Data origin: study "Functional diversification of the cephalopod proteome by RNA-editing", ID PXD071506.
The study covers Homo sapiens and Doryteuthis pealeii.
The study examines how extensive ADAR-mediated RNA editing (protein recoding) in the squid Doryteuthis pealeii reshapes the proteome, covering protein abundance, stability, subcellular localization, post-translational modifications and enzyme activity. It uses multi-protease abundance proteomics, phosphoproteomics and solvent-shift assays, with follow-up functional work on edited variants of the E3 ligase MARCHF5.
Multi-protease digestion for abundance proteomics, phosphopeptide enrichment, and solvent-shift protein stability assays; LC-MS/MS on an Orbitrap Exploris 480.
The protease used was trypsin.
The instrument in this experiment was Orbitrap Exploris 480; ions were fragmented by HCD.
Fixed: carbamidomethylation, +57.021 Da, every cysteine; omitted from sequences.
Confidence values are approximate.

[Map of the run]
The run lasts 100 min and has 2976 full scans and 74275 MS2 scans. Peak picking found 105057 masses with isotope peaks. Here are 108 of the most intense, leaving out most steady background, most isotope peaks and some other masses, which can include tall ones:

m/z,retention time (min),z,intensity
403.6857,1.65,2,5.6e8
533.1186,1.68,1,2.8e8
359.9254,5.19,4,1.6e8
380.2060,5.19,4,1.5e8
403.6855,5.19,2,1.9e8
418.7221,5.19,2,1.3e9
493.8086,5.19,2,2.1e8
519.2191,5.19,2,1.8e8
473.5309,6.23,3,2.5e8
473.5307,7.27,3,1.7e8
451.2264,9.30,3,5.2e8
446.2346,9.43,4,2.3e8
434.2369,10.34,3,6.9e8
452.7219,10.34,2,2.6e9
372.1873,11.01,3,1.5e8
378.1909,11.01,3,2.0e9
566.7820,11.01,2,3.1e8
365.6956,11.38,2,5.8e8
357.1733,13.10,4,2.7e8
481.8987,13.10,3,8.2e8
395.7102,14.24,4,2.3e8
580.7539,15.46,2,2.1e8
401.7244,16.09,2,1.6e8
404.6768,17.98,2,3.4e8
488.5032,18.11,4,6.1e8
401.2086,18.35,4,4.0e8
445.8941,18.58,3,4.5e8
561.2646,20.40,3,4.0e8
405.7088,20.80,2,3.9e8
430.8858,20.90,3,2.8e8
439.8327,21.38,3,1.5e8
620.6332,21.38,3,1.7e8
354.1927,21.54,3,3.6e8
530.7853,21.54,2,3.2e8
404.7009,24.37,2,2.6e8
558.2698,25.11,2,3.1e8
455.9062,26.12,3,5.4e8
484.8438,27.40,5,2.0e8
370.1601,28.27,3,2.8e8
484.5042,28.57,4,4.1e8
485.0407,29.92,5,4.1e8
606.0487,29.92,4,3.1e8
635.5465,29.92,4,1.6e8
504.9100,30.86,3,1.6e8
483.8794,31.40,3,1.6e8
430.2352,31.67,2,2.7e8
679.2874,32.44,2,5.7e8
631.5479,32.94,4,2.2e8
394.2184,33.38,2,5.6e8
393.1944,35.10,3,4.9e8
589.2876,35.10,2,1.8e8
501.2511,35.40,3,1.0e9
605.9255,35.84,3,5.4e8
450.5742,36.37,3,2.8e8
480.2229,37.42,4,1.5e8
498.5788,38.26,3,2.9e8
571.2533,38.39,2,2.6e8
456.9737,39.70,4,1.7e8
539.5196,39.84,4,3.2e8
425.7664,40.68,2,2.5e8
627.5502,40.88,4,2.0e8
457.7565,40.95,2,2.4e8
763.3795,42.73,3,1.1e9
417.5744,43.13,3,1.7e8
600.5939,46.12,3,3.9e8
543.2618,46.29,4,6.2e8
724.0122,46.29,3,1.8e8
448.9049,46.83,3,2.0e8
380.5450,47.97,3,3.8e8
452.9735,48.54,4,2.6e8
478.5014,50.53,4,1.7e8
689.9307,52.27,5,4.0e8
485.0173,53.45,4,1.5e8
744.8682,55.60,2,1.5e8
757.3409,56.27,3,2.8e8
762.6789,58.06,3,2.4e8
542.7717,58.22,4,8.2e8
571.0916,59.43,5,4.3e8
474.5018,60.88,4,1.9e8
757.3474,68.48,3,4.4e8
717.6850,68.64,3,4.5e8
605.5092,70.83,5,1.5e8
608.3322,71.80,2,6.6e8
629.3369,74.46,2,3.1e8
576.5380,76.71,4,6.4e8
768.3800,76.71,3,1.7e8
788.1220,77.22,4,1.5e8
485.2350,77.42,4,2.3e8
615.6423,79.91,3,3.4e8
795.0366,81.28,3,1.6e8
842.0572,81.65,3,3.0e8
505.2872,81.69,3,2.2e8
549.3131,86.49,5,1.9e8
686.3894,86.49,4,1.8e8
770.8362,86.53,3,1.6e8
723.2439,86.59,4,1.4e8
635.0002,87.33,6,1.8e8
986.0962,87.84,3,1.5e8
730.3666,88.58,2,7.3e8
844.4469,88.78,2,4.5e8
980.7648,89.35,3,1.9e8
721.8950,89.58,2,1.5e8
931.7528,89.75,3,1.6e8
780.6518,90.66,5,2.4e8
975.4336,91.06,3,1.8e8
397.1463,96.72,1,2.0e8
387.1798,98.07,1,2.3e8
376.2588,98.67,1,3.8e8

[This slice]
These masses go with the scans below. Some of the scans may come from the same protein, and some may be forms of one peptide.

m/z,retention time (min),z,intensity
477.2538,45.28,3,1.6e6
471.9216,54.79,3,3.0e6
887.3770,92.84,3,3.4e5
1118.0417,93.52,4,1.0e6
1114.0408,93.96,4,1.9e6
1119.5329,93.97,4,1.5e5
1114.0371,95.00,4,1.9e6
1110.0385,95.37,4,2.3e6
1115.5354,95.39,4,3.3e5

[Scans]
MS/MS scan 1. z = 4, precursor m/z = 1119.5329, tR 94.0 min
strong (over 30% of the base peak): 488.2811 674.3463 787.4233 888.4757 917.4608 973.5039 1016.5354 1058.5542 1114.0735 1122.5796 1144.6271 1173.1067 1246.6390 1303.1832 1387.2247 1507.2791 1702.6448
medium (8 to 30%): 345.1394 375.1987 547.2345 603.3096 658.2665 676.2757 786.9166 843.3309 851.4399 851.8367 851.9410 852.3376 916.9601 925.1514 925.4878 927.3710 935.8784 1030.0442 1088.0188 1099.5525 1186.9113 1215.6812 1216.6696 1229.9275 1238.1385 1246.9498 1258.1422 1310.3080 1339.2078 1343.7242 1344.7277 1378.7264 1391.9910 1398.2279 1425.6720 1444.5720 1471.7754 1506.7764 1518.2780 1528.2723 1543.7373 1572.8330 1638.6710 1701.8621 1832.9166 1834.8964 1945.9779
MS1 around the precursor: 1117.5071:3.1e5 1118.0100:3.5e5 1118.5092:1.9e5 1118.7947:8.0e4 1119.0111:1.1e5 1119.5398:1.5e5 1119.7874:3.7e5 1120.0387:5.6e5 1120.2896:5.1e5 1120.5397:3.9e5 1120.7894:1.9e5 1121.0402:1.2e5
Labelled peaks: 375.1987: y3 +EAR, 488.2811: y4 +I, 603.3096: y5 +D, 674.3463: y6 +A, 787.4233: y7 +L, 888.4757: y8 +T, 1016.5354: y9 +Q, 1144.6271: y10 +K, 1215.6812: y11 +A, 1343.7242: y12 +Q, 1471.7754: y13 +Q, 1572.8330: y14 +T, 786.9166: y14++, 1701.8621: y15 +E, 851.4399: y15++, 1832.9166: y16 +M, 916.9601: y16++, 1945.9779: y17 +I, 973.5039: y17++, 1030.0442: y18++ +I, 1058.5542: y19++ +G, 1122.5796: y20++ +Q, 1173.1067: y21++ +T, 1246.6390: y22++ +F, 1303.1832: y23++ +I, 1387.2247: y25++ +PA, 925.1514: y25+++, 1310.3080: y35+++, 547.2345: b5, 676.2757: b6 +E, 1444.5720: b12, 1114.0735: y20-NH3++, 1238.1385: y22-NH3++, 1378.7264: y25-NH3++, 1507.2791: y28-H2O++, 1834.8964: y33-H2O++, 658.2665: b6-H2O, 1638.6710: b15-CH4SO, 345.1394: internal TNE, 851.9410: y15++ isotope, 925.4878: y25+++ isotope, 1344.7277: y12 isotope
Match: TTTNEELEDM[Oxidation]LESGNPAIFTQGIIMETQQAKQTLADIEAR with a sodium ion in place of a proton (+21.982 Da) (unlocalised) (very likely)

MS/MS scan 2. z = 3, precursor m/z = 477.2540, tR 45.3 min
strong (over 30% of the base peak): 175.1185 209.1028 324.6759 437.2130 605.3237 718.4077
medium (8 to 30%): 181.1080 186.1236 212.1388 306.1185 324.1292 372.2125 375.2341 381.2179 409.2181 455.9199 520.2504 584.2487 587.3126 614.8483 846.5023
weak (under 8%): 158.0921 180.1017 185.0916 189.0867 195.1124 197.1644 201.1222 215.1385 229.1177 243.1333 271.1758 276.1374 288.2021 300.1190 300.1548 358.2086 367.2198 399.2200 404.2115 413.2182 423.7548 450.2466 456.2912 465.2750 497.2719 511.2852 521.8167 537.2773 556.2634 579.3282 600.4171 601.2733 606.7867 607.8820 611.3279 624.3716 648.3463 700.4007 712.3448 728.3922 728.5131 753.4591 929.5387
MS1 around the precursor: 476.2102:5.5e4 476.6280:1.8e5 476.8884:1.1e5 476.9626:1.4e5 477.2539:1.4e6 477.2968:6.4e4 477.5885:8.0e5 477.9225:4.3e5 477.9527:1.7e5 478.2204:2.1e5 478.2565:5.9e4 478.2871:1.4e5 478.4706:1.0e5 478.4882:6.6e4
Labelled peaks: 175.1185: y1 +R, 288.2021: y2 +I, 375.2341: y3 +S, 605.3237: y5 +ET, 718.4077: y6 +L, 846.5023: y7 +K, 423.7548: y7++, 497.2719: y8++ +M[Oxidation], 611.3279: y10++ +DI, 209.1028: b2 +HA, 324.1292: b3 +D, 437.2130: b4 +I, 584.2487: b5 +M[Oxidation], 712.3448: b6 +K, 413.2182: b7++ +L, 158.0921: y1-NH3, 271.1758: y2-NH3, 358.2086: y3-NH3, 587.3126: y5-H2O, 700.4007: y6-H2O, 929.5387: y8-CH4SO, 465.2750: y8-CH4SO++, 579.3282: y10-CH4SO++, 306.1185: b3-H2O, 520.2504: b5-CH4SO, 648.3463: b6-CH4SO, 404.2115: b7-H2O++, 181.1080: a2, 409.2181: a4, 455.9199: prec-CH4SO+++, 189.0867: internal TS, 201.1222: internal SI, 215.1385: internal LE-CO, 229.1177: internal DI, 243.1333: internal LE, 276.1374: internal M[Oxidation]K, 300.1548: internal ADI
Match: HADIM[Oxidation]KLETSIR (near certain)

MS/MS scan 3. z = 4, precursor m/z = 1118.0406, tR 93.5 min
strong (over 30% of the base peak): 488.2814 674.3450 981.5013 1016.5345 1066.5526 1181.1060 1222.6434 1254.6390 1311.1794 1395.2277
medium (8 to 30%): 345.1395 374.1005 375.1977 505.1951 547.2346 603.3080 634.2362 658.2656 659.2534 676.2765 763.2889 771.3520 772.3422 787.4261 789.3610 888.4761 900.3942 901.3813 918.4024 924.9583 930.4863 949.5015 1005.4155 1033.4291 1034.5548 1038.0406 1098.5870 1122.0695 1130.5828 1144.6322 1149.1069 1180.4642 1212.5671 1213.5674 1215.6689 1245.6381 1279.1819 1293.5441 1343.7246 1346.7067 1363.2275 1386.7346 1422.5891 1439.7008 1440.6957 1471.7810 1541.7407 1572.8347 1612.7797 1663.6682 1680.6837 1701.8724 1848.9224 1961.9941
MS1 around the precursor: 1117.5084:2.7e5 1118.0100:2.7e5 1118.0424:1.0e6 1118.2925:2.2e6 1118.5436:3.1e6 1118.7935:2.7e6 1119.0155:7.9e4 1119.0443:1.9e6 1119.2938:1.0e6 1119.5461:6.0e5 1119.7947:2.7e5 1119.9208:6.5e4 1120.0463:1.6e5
Relative to scan 1, this peptide measures about 5.97 Da lighter. Recurring here: that scan's y8, y9, y10, y11, y12, y13, y14 and y15.
Labelled peaks: 375.1977: y3 +EAR, 488.2814: y4 +I, 603.3080: y5 +D, 674.3450: y6 +A, 787.4261: y7 +L, 888.4761: y8 +T, 1016.5345: y9 +Q, 1144.6322: y10 +K, 1215.6689: y11 +A, 1343.7246: y12 +Q, 1471.7810: y13 +Q, 1572.8347: y14 +T, 1701.8724: y15 +E, 1848.9224: y16 +M[Oxidation], 924.9583: y16++, 1961.9941: y17 +I, 981.5013: y17++, 1038.0406: y18++ +I, 1066.5526: y19++ +G, 1130.5828: y20++ +Q, 1181.1060: y21++ +T, 1254.6390: y22++ +F, 1311.1794: y23++ +I, 1346.7067: y24++ +A, 1395.2277: y25++ +P, 930.4863: y25+++, 547.2346: b5, 676.2765: b6 +E, 789.3610: b7 +L, 918.4024: b8 +E, 1033.4291: b9 +D, 1180.4642: b10 +M[Oxidation], 1293.5441: b11 +L, 1422.5891: b12 +E, 1680.6837: b15 +SGN, 949.5015: y17-CH4SO++, 1034.5548: y19-CH4SO++, 1098.5870: y20-CH4SO++, 1122.0695: y20-NH3++, 1149.1069: y21-CH4SO++, 1222.6434: y22-CH4SO++, 1245.6381: y22-H2O++, 1279.1819: y23-CH4SO++, 1363.2275: y25-CH4SO++, 658.2656: b6-H2O, 659.2534: b6-NH3, 771.3520: b7-H2O, 900.3942: b8-H2O, 901.3813: b8-NH3, 1663.6682: b15-NH3, 345.1395: internal TNE, 505.1951: internal LEDM[Oxidation]
Match: TTTNEELEDM[Oxidation]LESGNPAIFTQGIIM[Oxidation]ETQQAKQTLADIEAR (near certain)

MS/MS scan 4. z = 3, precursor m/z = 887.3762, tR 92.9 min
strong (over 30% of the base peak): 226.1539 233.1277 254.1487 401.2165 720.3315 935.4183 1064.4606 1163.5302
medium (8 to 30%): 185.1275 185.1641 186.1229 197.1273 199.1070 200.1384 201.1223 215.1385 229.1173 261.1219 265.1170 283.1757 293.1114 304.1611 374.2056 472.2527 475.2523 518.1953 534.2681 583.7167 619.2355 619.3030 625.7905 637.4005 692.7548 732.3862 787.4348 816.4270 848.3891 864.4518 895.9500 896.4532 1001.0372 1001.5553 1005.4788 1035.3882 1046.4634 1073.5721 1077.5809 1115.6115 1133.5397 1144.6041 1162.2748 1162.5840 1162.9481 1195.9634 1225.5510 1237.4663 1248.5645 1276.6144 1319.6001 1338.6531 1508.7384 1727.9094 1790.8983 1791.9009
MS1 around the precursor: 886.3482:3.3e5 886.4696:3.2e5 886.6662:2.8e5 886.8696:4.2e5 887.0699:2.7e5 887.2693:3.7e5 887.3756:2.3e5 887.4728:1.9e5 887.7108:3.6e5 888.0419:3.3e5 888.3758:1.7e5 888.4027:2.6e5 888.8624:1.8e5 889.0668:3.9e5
Labelled peaks: 534.2681: y4, 720.3315: y6 +GE, 848.3891: y7 +Q, 935.4183: y8 +S, 1064.4606: y9 +E, 1163.5302: y10 +V, 1276.6144: y11 +L, 1035.3882: b8, 518.1953: b8++, 583.7167: b9++ +M, 1237.4663: b10 +A, 619.2355: b10++, 692.7548: b11++ +M[Oxidation], 215.1385: a2
Match: ELHDM[Oxidation]FMDMAM[Oxidation]LVESQGEMIDR (toss-up) / ELHDMFM[Oxidation]DMAM[Oxidation]LVESQGEMIDR (toss-up)
These differ only in where the modification sits.

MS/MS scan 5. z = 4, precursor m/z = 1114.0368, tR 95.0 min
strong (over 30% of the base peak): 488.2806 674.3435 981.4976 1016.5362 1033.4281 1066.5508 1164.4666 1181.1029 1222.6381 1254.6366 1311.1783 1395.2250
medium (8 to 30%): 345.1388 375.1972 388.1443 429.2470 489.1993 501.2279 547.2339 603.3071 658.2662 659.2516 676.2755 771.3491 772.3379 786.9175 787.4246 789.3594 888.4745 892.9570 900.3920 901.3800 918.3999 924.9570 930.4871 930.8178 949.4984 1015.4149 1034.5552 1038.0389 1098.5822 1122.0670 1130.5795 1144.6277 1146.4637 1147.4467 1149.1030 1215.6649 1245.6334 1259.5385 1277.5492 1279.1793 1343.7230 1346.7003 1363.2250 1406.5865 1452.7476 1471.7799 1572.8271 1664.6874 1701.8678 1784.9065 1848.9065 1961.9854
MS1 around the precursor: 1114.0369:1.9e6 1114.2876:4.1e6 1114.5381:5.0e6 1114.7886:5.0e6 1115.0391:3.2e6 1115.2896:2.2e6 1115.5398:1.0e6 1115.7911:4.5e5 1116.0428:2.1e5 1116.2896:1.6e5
Against scan 3, this peptide measures about 16.02 Da lighter. Recurring here: that scan's y19++, y20++, y21++, y22++, y23++, y24++, y25++ and y25+++. Shifted by that mass: scan 3's b10 to 1164.4666, b11 to 1277.5492, b12 to 1406.5865, b15 to 1664.6874.
Labelled peaks: 375.1972: y3 +EAR, 488.2806: y4 +I, 603.3071: y5 +D, 674.3435: y6 +A, 787.4246: y7 +L, 888.4745: y8 +T, 1016.5362: y9 +Q, 1144.6277: y10 +K, 1215.6649: y11 +A, 1343.7230: y12 +Q, 1471.7799: y13 +Q, 1572.8271: y14 +T, 786.9175: y14++, 1701.8678: y15 +E, 1848.9065: y16 +M[Oxidation], 924.9570: y16++, 1961.9854: y17 +I, 981.4976: y17++, 1038.0389: y18++ +I, 1066.5508: y19++ +G, 1130.5795: y20++ +Q, 1181.1029: y21++ +T, 1254.6366: y22++ +F, 1311.1783: y23++ +I, 1346.7003: y24++ +A, 1395.2250: y25++ +P, 930.4871: y25+++, 547.2339: b5, 676.2755: b6 +E, 789.3594: b7 +L, 918.3999: b8 +E, 1033.4281: b9 +D, 1164.4666: b10 +M, 1277.5492: b11 +L, 1406.5865: b12 +E, 1664.6874: b15 +SGN, 1784.9065: y16-CH4SO, 892.9570: y16-CH4SO++, 949.4984: y17-CH4SO++, 1034.5552: y19-CH4SO++, 1098.5822: y20-CH4SO++, 1122.0670: y20-NH3++, 1149.1030: y21-CH4SO++, 1222.6381: y22-CH4SO++, 1245.6334: y22-H2O++, 1279.1793: y23-CH4SO++, 1363.2250: y25-CH4SO++, 658.2662: b6-H2O, 659.2516: b6-NH3, 771.3491: b7-H2O, 772.3379: b7-NH3, 900.3920: b8-H2O, 901.3800: b8-NH3, 1015.4149: b9-H2O, 1146.4637: b10-H2O, 1147.4467: b10-NH3, 1259.5385: b11-H2O, 345.1388: internal TNE, 388.1443: internal ESGN, 429.2470: internal PAIF, 489.1993: internal LEDM, 930.8178: y25+++ isotope
Match: TTTNEELEDMLESGNPAIFTQGIIM[Oxidation]ETQQAKQTLADIEAR (near certain)

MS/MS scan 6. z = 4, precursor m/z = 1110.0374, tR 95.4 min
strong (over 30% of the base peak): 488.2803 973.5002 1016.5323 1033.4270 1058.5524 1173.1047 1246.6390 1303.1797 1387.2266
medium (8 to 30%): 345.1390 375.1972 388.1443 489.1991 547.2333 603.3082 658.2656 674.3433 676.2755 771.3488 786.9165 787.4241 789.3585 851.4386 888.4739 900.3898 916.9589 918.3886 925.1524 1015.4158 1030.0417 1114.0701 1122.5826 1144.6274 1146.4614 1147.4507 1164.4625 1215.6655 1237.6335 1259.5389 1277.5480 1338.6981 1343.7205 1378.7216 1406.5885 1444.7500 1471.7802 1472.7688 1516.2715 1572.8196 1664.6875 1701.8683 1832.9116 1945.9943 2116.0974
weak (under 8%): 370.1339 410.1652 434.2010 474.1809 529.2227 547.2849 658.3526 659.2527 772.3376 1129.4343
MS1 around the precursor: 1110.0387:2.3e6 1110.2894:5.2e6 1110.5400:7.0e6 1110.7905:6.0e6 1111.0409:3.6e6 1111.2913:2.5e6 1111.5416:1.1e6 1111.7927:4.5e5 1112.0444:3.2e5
Relative to scan 5, the neutral mass is about 16.00 Da lighter. The peaks in common include that scan's y9, y10, y11, y12, y13, y14, y14++ and y15. Moved by the same mass, divided by the ion's charge: that scan's y16 to 1832.9116, y16++ to 916.9589, y17 to 1945.9943, y17++ to 973.5002, y18++ to 1030.0417.
Labelled peaks: 375.1972: y3 +EAR, 488.2803: y4 +I, 603.3082: y5 +D, 674.3433: y6 +A, 787.4241: y7 +L, 888.4739: y8 +T, 1016.5323: y9 +Q, 1144.6274: y10 +K, 1215.6655: y11 +A, 1343.7205: y12 +Q, 1471.7802: y13 +Q, 1572.8196: y14 +T, 786.9165: y14++, 1701.8683: y15 +E, 851.4386: y15++, 1832.9116: y16 +M, 916.9589: y16++, 1945.9943: y17 +I, 973.5002: y17++, 1030.0417: y18++ +I, 2116.0974: y19 +G, 1058.5524: y19++, 1122.5826: y20++ +Q, 1173.1047: y21++ +T, 1246.6390: y22++ +F, 1303.1797: y23++ +I, 1338.6981: y24++ +A, 1387.2266: y25++ +P, 925.1524: y25+++, 1472.7688: y27++ +GN, 1516.2715: y28++ +S, 547.2333: b5, 676.2755: b6 +E, 789.3585: b7 +L, 1033.4270: b9 +ED, 1164.4625: b10 +M, 1277.5480: b11 +L, 1406.5885: b12 +E, 1664.6875: b15 +SGN, 1114.0701: y20-NH3++, 1237.6335: y22-H2O++, 1378.7216: y25-NH3++, 529.2227: b5-H2O, 658.2656: b6-H2O, 659.2527: b6-NH3, 771.3488: b7-H2O, 772.3376: b7-NH3, 900.3898: b8-H2O, 1015.4158: b9-H2O, 1146.4614: b10-H2O, 1147.4507: b10-NH3, 1259.5389: b11-H2O, 345.1390: internal TNE, 388.1443: internal ESGN, 434.2010: internal FTQG, 474.1809: internal TNEE, 489.1991: internal LEDM, 658.3526: internal PAIFTQ
Match: TTTNEELEDMLESGNPAIFTQGIIMETQQAKQTLADIEAR (near certain)

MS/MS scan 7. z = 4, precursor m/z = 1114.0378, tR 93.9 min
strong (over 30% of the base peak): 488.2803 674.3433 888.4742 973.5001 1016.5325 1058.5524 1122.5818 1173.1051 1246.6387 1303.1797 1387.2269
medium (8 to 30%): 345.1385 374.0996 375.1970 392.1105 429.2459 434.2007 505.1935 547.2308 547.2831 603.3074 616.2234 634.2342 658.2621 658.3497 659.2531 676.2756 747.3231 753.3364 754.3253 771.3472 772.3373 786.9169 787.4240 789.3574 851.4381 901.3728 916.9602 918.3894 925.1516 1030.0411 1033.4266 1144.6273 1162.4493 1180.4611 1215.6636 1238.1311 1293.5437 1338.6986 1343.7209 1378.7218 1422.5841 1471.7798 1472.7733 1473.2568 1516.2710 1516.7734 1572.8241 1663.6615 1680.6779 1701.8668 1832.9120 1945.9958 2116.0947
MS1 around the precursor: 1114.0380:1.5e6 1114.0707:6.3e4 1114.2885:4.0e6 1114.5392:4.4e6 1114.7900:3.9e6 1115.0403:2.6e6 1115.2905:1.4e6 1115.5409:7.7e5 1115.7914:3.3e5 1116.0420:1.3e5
The same precursor as scan 5. A modification may sit on another residue here, which would move the fragments between the two sites. Recurring here: scan 5's y9, y10, y11, y12, y13, y14, y14++ and y15.
Labelled peaks: 375.1970: y3 +EAR, 488.2803: y4 +I, 603.3074: y5 +D, 674.3433: y6 +A, 787.4240: y7 +L, 888.4742: y8 +T, 1016.5325: y9 +Q, 1144.6273: y10 +K, 1215.6636: y11 +A, 1343.7209: y12 +Q, 1471.7798: y13 +Q, 1572.8241: y14 +T, 786.9169: y14++, 1701.8668: y15 +E, 851.4381: y15++, 1832.9120: y16 +M, 916.9602: y16++, 1945.9958: y17 +I, 973.5001: y17++, 1030.0411: y18++ +I, 2116.0947: y19 +G, 1058.5524: y19++, 1122.5818: y20++ +Q, 1173.1051: y21++ +T, 1246.6387: y22++ +F, 1303.1797: y23++ +I, 1338.6986: y24++ +A, 1387.2269: y25++ +P, 925.1516: y25+++, 1516.2710: y28++ +SGN, 547.2308: b5, 676.2756: b6 +E, 789.3574: b7 +L, 1033.4266: b9 +ED, 1180.4611: b10 +M[Oxidation], 1293.5437: b11 +L, 1422.5841: b12 +E, 1680.6779: b15 +SGN, 1238.1311: y22-NH3++, 1378.7218: y25-NH3++, 658.2621: b6-H2O, 659.2531: b6-NH3, 771.3472: b7-H2O, 772.3373: b7-NH3, 901.3728: b8-NH3, 1162.4493: b10-H2O, 1663.6615: b15-NH3, 345.1385: internal TNE, 374.0996: internal EDM[Oxidation]-H2O, 392.1105: internal EDM[Oxidation], 429.2459: internal PAIF, 434.2007: internal FTQG, 505.1935: internal LEDM[Oxidation], 658.3497: internal PAIFTQ, 1472.7733: y13 isotope, 1516.7734: y28++ isotope
Match: TTTNEELEDM[Oxidation]LESGNPAIFTQGIIMETQQAKQTLADIEAR (near certain)

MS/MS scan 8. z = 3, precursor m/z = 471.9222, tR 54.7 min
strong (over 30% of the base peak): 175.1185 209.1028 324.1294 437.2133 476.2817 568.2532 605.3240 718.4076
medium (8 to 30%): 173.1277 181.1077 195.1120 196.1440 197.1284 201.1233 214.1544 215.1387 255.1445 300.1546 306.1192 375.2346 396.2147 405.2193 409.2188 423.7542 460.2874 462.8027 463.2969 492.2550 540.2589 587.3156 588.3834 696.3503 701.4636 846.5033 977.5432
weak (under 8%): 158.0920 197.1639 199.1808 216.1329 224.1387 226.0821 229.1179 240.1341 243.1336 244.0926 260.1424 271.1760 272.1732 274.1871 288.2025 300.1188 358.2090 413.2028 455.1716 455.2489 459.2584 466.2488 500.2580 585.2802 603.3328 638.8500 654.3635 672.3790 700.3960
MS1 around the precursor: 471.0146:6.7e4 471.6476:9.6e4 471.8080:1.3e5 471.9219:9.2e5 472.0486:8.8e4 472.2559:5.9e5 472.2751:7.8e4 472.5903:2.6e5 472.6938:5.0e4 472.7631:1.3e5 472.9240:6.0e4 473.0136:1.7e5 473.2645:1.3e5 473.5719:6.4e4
Compared with scan 2, this peptide measures about 16.00 Da lighter. Shared peaks include scan 2's b4, y1, y2, y3, y5, y6, y7 and y7++. Shifted by that mass, divided by the ion's charge: that scan's b5 to 568.2532, b6 to 696.3503, b7++ to 405.2193, y10++ to 603.3328.
Labelled peaks: 175.1185: y1 +R, 288.2025: y2 +I, 375.2346: y3 +S, 476.2817: y4 +T, 605.3240: y5 +E, 718.4076: y6 +L, 846.5033: y7 +K, 423.7542: y7++, 977.5432: y8 +M, 603.3328: y10++ +DI, 638.8500: y11++ +A, 209.1028: b2 +HA, 324.1294: b3 +D, 437.2133: b4 +I, 568.2532: b5 +M, 696.3503: b6 +K, 405.2193: b7++ +L, 158.0920: y1-NH3, 271.1760: y2-NH3, 358.2090: y3-NH3, 459.2584: y4-NH3, 587.3156: y5-H2O, 700.3960: y6-H2O, 306.1192: b3-H2O, 396.2147: b7-H2O++, 181.1077: a2, 409.2188: a4, 540.2589: a5, 466.2488: prec-NH3+++, 173.1277: internal SI-CO, 201.1233: internal SI, 215.1387: internal LE-CO, 229.1179: internal DI, 243.1336: internal LE, 260.1424: internal MK, 300.1546: internal ADI
Match: HADIMKLETSIR (near certain)

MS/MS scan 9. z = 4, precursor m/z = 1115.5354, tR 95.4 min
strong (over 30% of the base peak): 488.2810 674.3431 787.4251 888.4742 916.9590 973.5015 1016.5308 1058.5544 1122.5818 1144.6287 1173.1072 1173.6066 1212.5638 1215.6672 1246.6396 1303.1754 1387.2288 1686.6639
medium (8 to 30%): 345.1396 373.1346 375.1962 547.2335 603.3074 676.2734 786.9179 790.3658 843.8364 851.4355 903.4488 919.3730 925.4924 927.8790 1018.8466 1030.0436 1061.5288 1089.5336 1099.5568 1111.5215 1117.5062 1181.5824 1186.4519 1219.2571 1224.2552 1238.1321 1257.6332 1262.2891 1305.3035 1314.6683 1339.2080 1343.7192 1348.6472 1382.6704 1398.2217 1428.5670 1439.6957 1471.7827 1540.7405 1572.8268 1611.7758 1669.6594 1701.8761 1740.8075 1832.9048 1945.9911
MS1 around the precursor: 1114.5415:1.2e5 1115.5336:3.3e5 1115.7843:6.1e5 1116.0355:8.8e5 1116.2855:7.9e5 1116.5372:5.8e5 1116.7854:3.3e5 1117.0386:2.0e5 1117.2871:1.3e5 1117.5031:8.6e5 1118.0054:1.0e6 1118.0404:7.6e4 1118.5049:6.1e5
Relative to scan 1, this peptide measures about 15.99 Da lighter. Shared peaks include that scan's y17++, y18++, y19++, y20++, y21++, y22++, y23++ and y25++. Shifted by that mass: that scan's b12 to 1428.5670.
Labelled peaks: 375.1962: y3 +EAR, 488.2810: y4 +I, 603.3074: y5 +D, 674.3431: y6 +A, 787.4251: y7 +L, 888.4742: y8 +T, 1016.5308: y9 +Q, 1144.6287: y10 +K, 1215.6672: y11 +A, 1343.7192: y12 +Q, 1471.7827: y13 +Q, 1572.8268: y14 +T, 786.9179: y14++, 1701.8761: y15 +E, 851.4355: y15++, 1832.9048: y16 +M, 916.9590: y16++, 1945.9911: y17 +I, 973.5015: y17++, 1030.0436: y18++ +I, 1058.5544: y19++ +G, 1122.5818: y20++ +Q, 1173.1072: y21++ +T, 1246.6396: y22++ +F, 1303.1754: y23++ +I, 1387.2288: y25++ +PA, 1224.2552: y33+++, 547.2335: b5, 676.2734: b6 +E, 1186.4519: b10, 1428.5670: b12 +LE, 1686.6639: b15 +SGN, 1238.1321: y22-NH3++, 1669.6594: b15-NH3, 345.1396: internal TNE, 373.1346: internal NEE, 1173.6066: y21++ isotope
Match: TTTNEELEDMLESGNPAIFTQGIIMETQQAKQTLADIEAR and a sodium ion in place of a proton (+21.982 Da), position not fixed by the fragments (very likely)

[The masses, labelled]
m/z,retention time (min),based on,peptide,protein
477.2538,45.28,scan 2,HADIM[Oxidation]KLETSIR,Syntaxin (O46345)
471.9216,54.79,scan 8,HADIMKLETSIR,Syntaxin (O46345)
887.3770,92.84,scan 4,ELHDM[Oxidation]FMDMAM[Oxidation]LVESQGEMIDR (site uncertain),Syntaxin (O46345)
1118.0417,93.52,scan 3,TTTNEELEDM[Oxidation]LESGNPAIFTQGIIM[Oxidation]ETQQAKQTLADIEAR,Syntaxin (O46345)
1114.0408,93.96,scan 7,TTTNEELEDM[Oxidation]LESGNPAIFTQGIIMETQQAKQTLADIEAR,Syntaxin (O46345)
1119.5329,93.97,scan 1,"TTTNEELEDM[Oxidation]LESGNPAIFTQGIIMETQQAKQTLADIEAR plus a sodium ion in place of a proton (+21.982 Da), site not determined",Syntaxin (O46345)
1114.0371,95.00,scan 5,TTTNEELEDMLESGNPAIFTQGIIM[Oxidation]ETQQAKQTLADIEAR,Syntaxin (O46345)
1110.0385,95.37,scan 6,TTTNEELEDMLESGNPAIFTQGIIMETQQAKQTLADIEAR,Syntaxin (O46345)
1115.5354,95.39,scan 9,TTTNEELEDMLESGNPAIFTQGIIMETQQAKQTLADIEAR with a sodium ion in place of a proton (+21.982 Da) (unlocalised),Syntaxin (O46345)

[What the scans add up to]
- Scans 1, 2, 3, 4, 5, 6, 7, 8 and 9: 3 peptides of Syntaxin (O46345, Doryteuthis pealeii). These scans cover residues 162-235 of its 292 residues.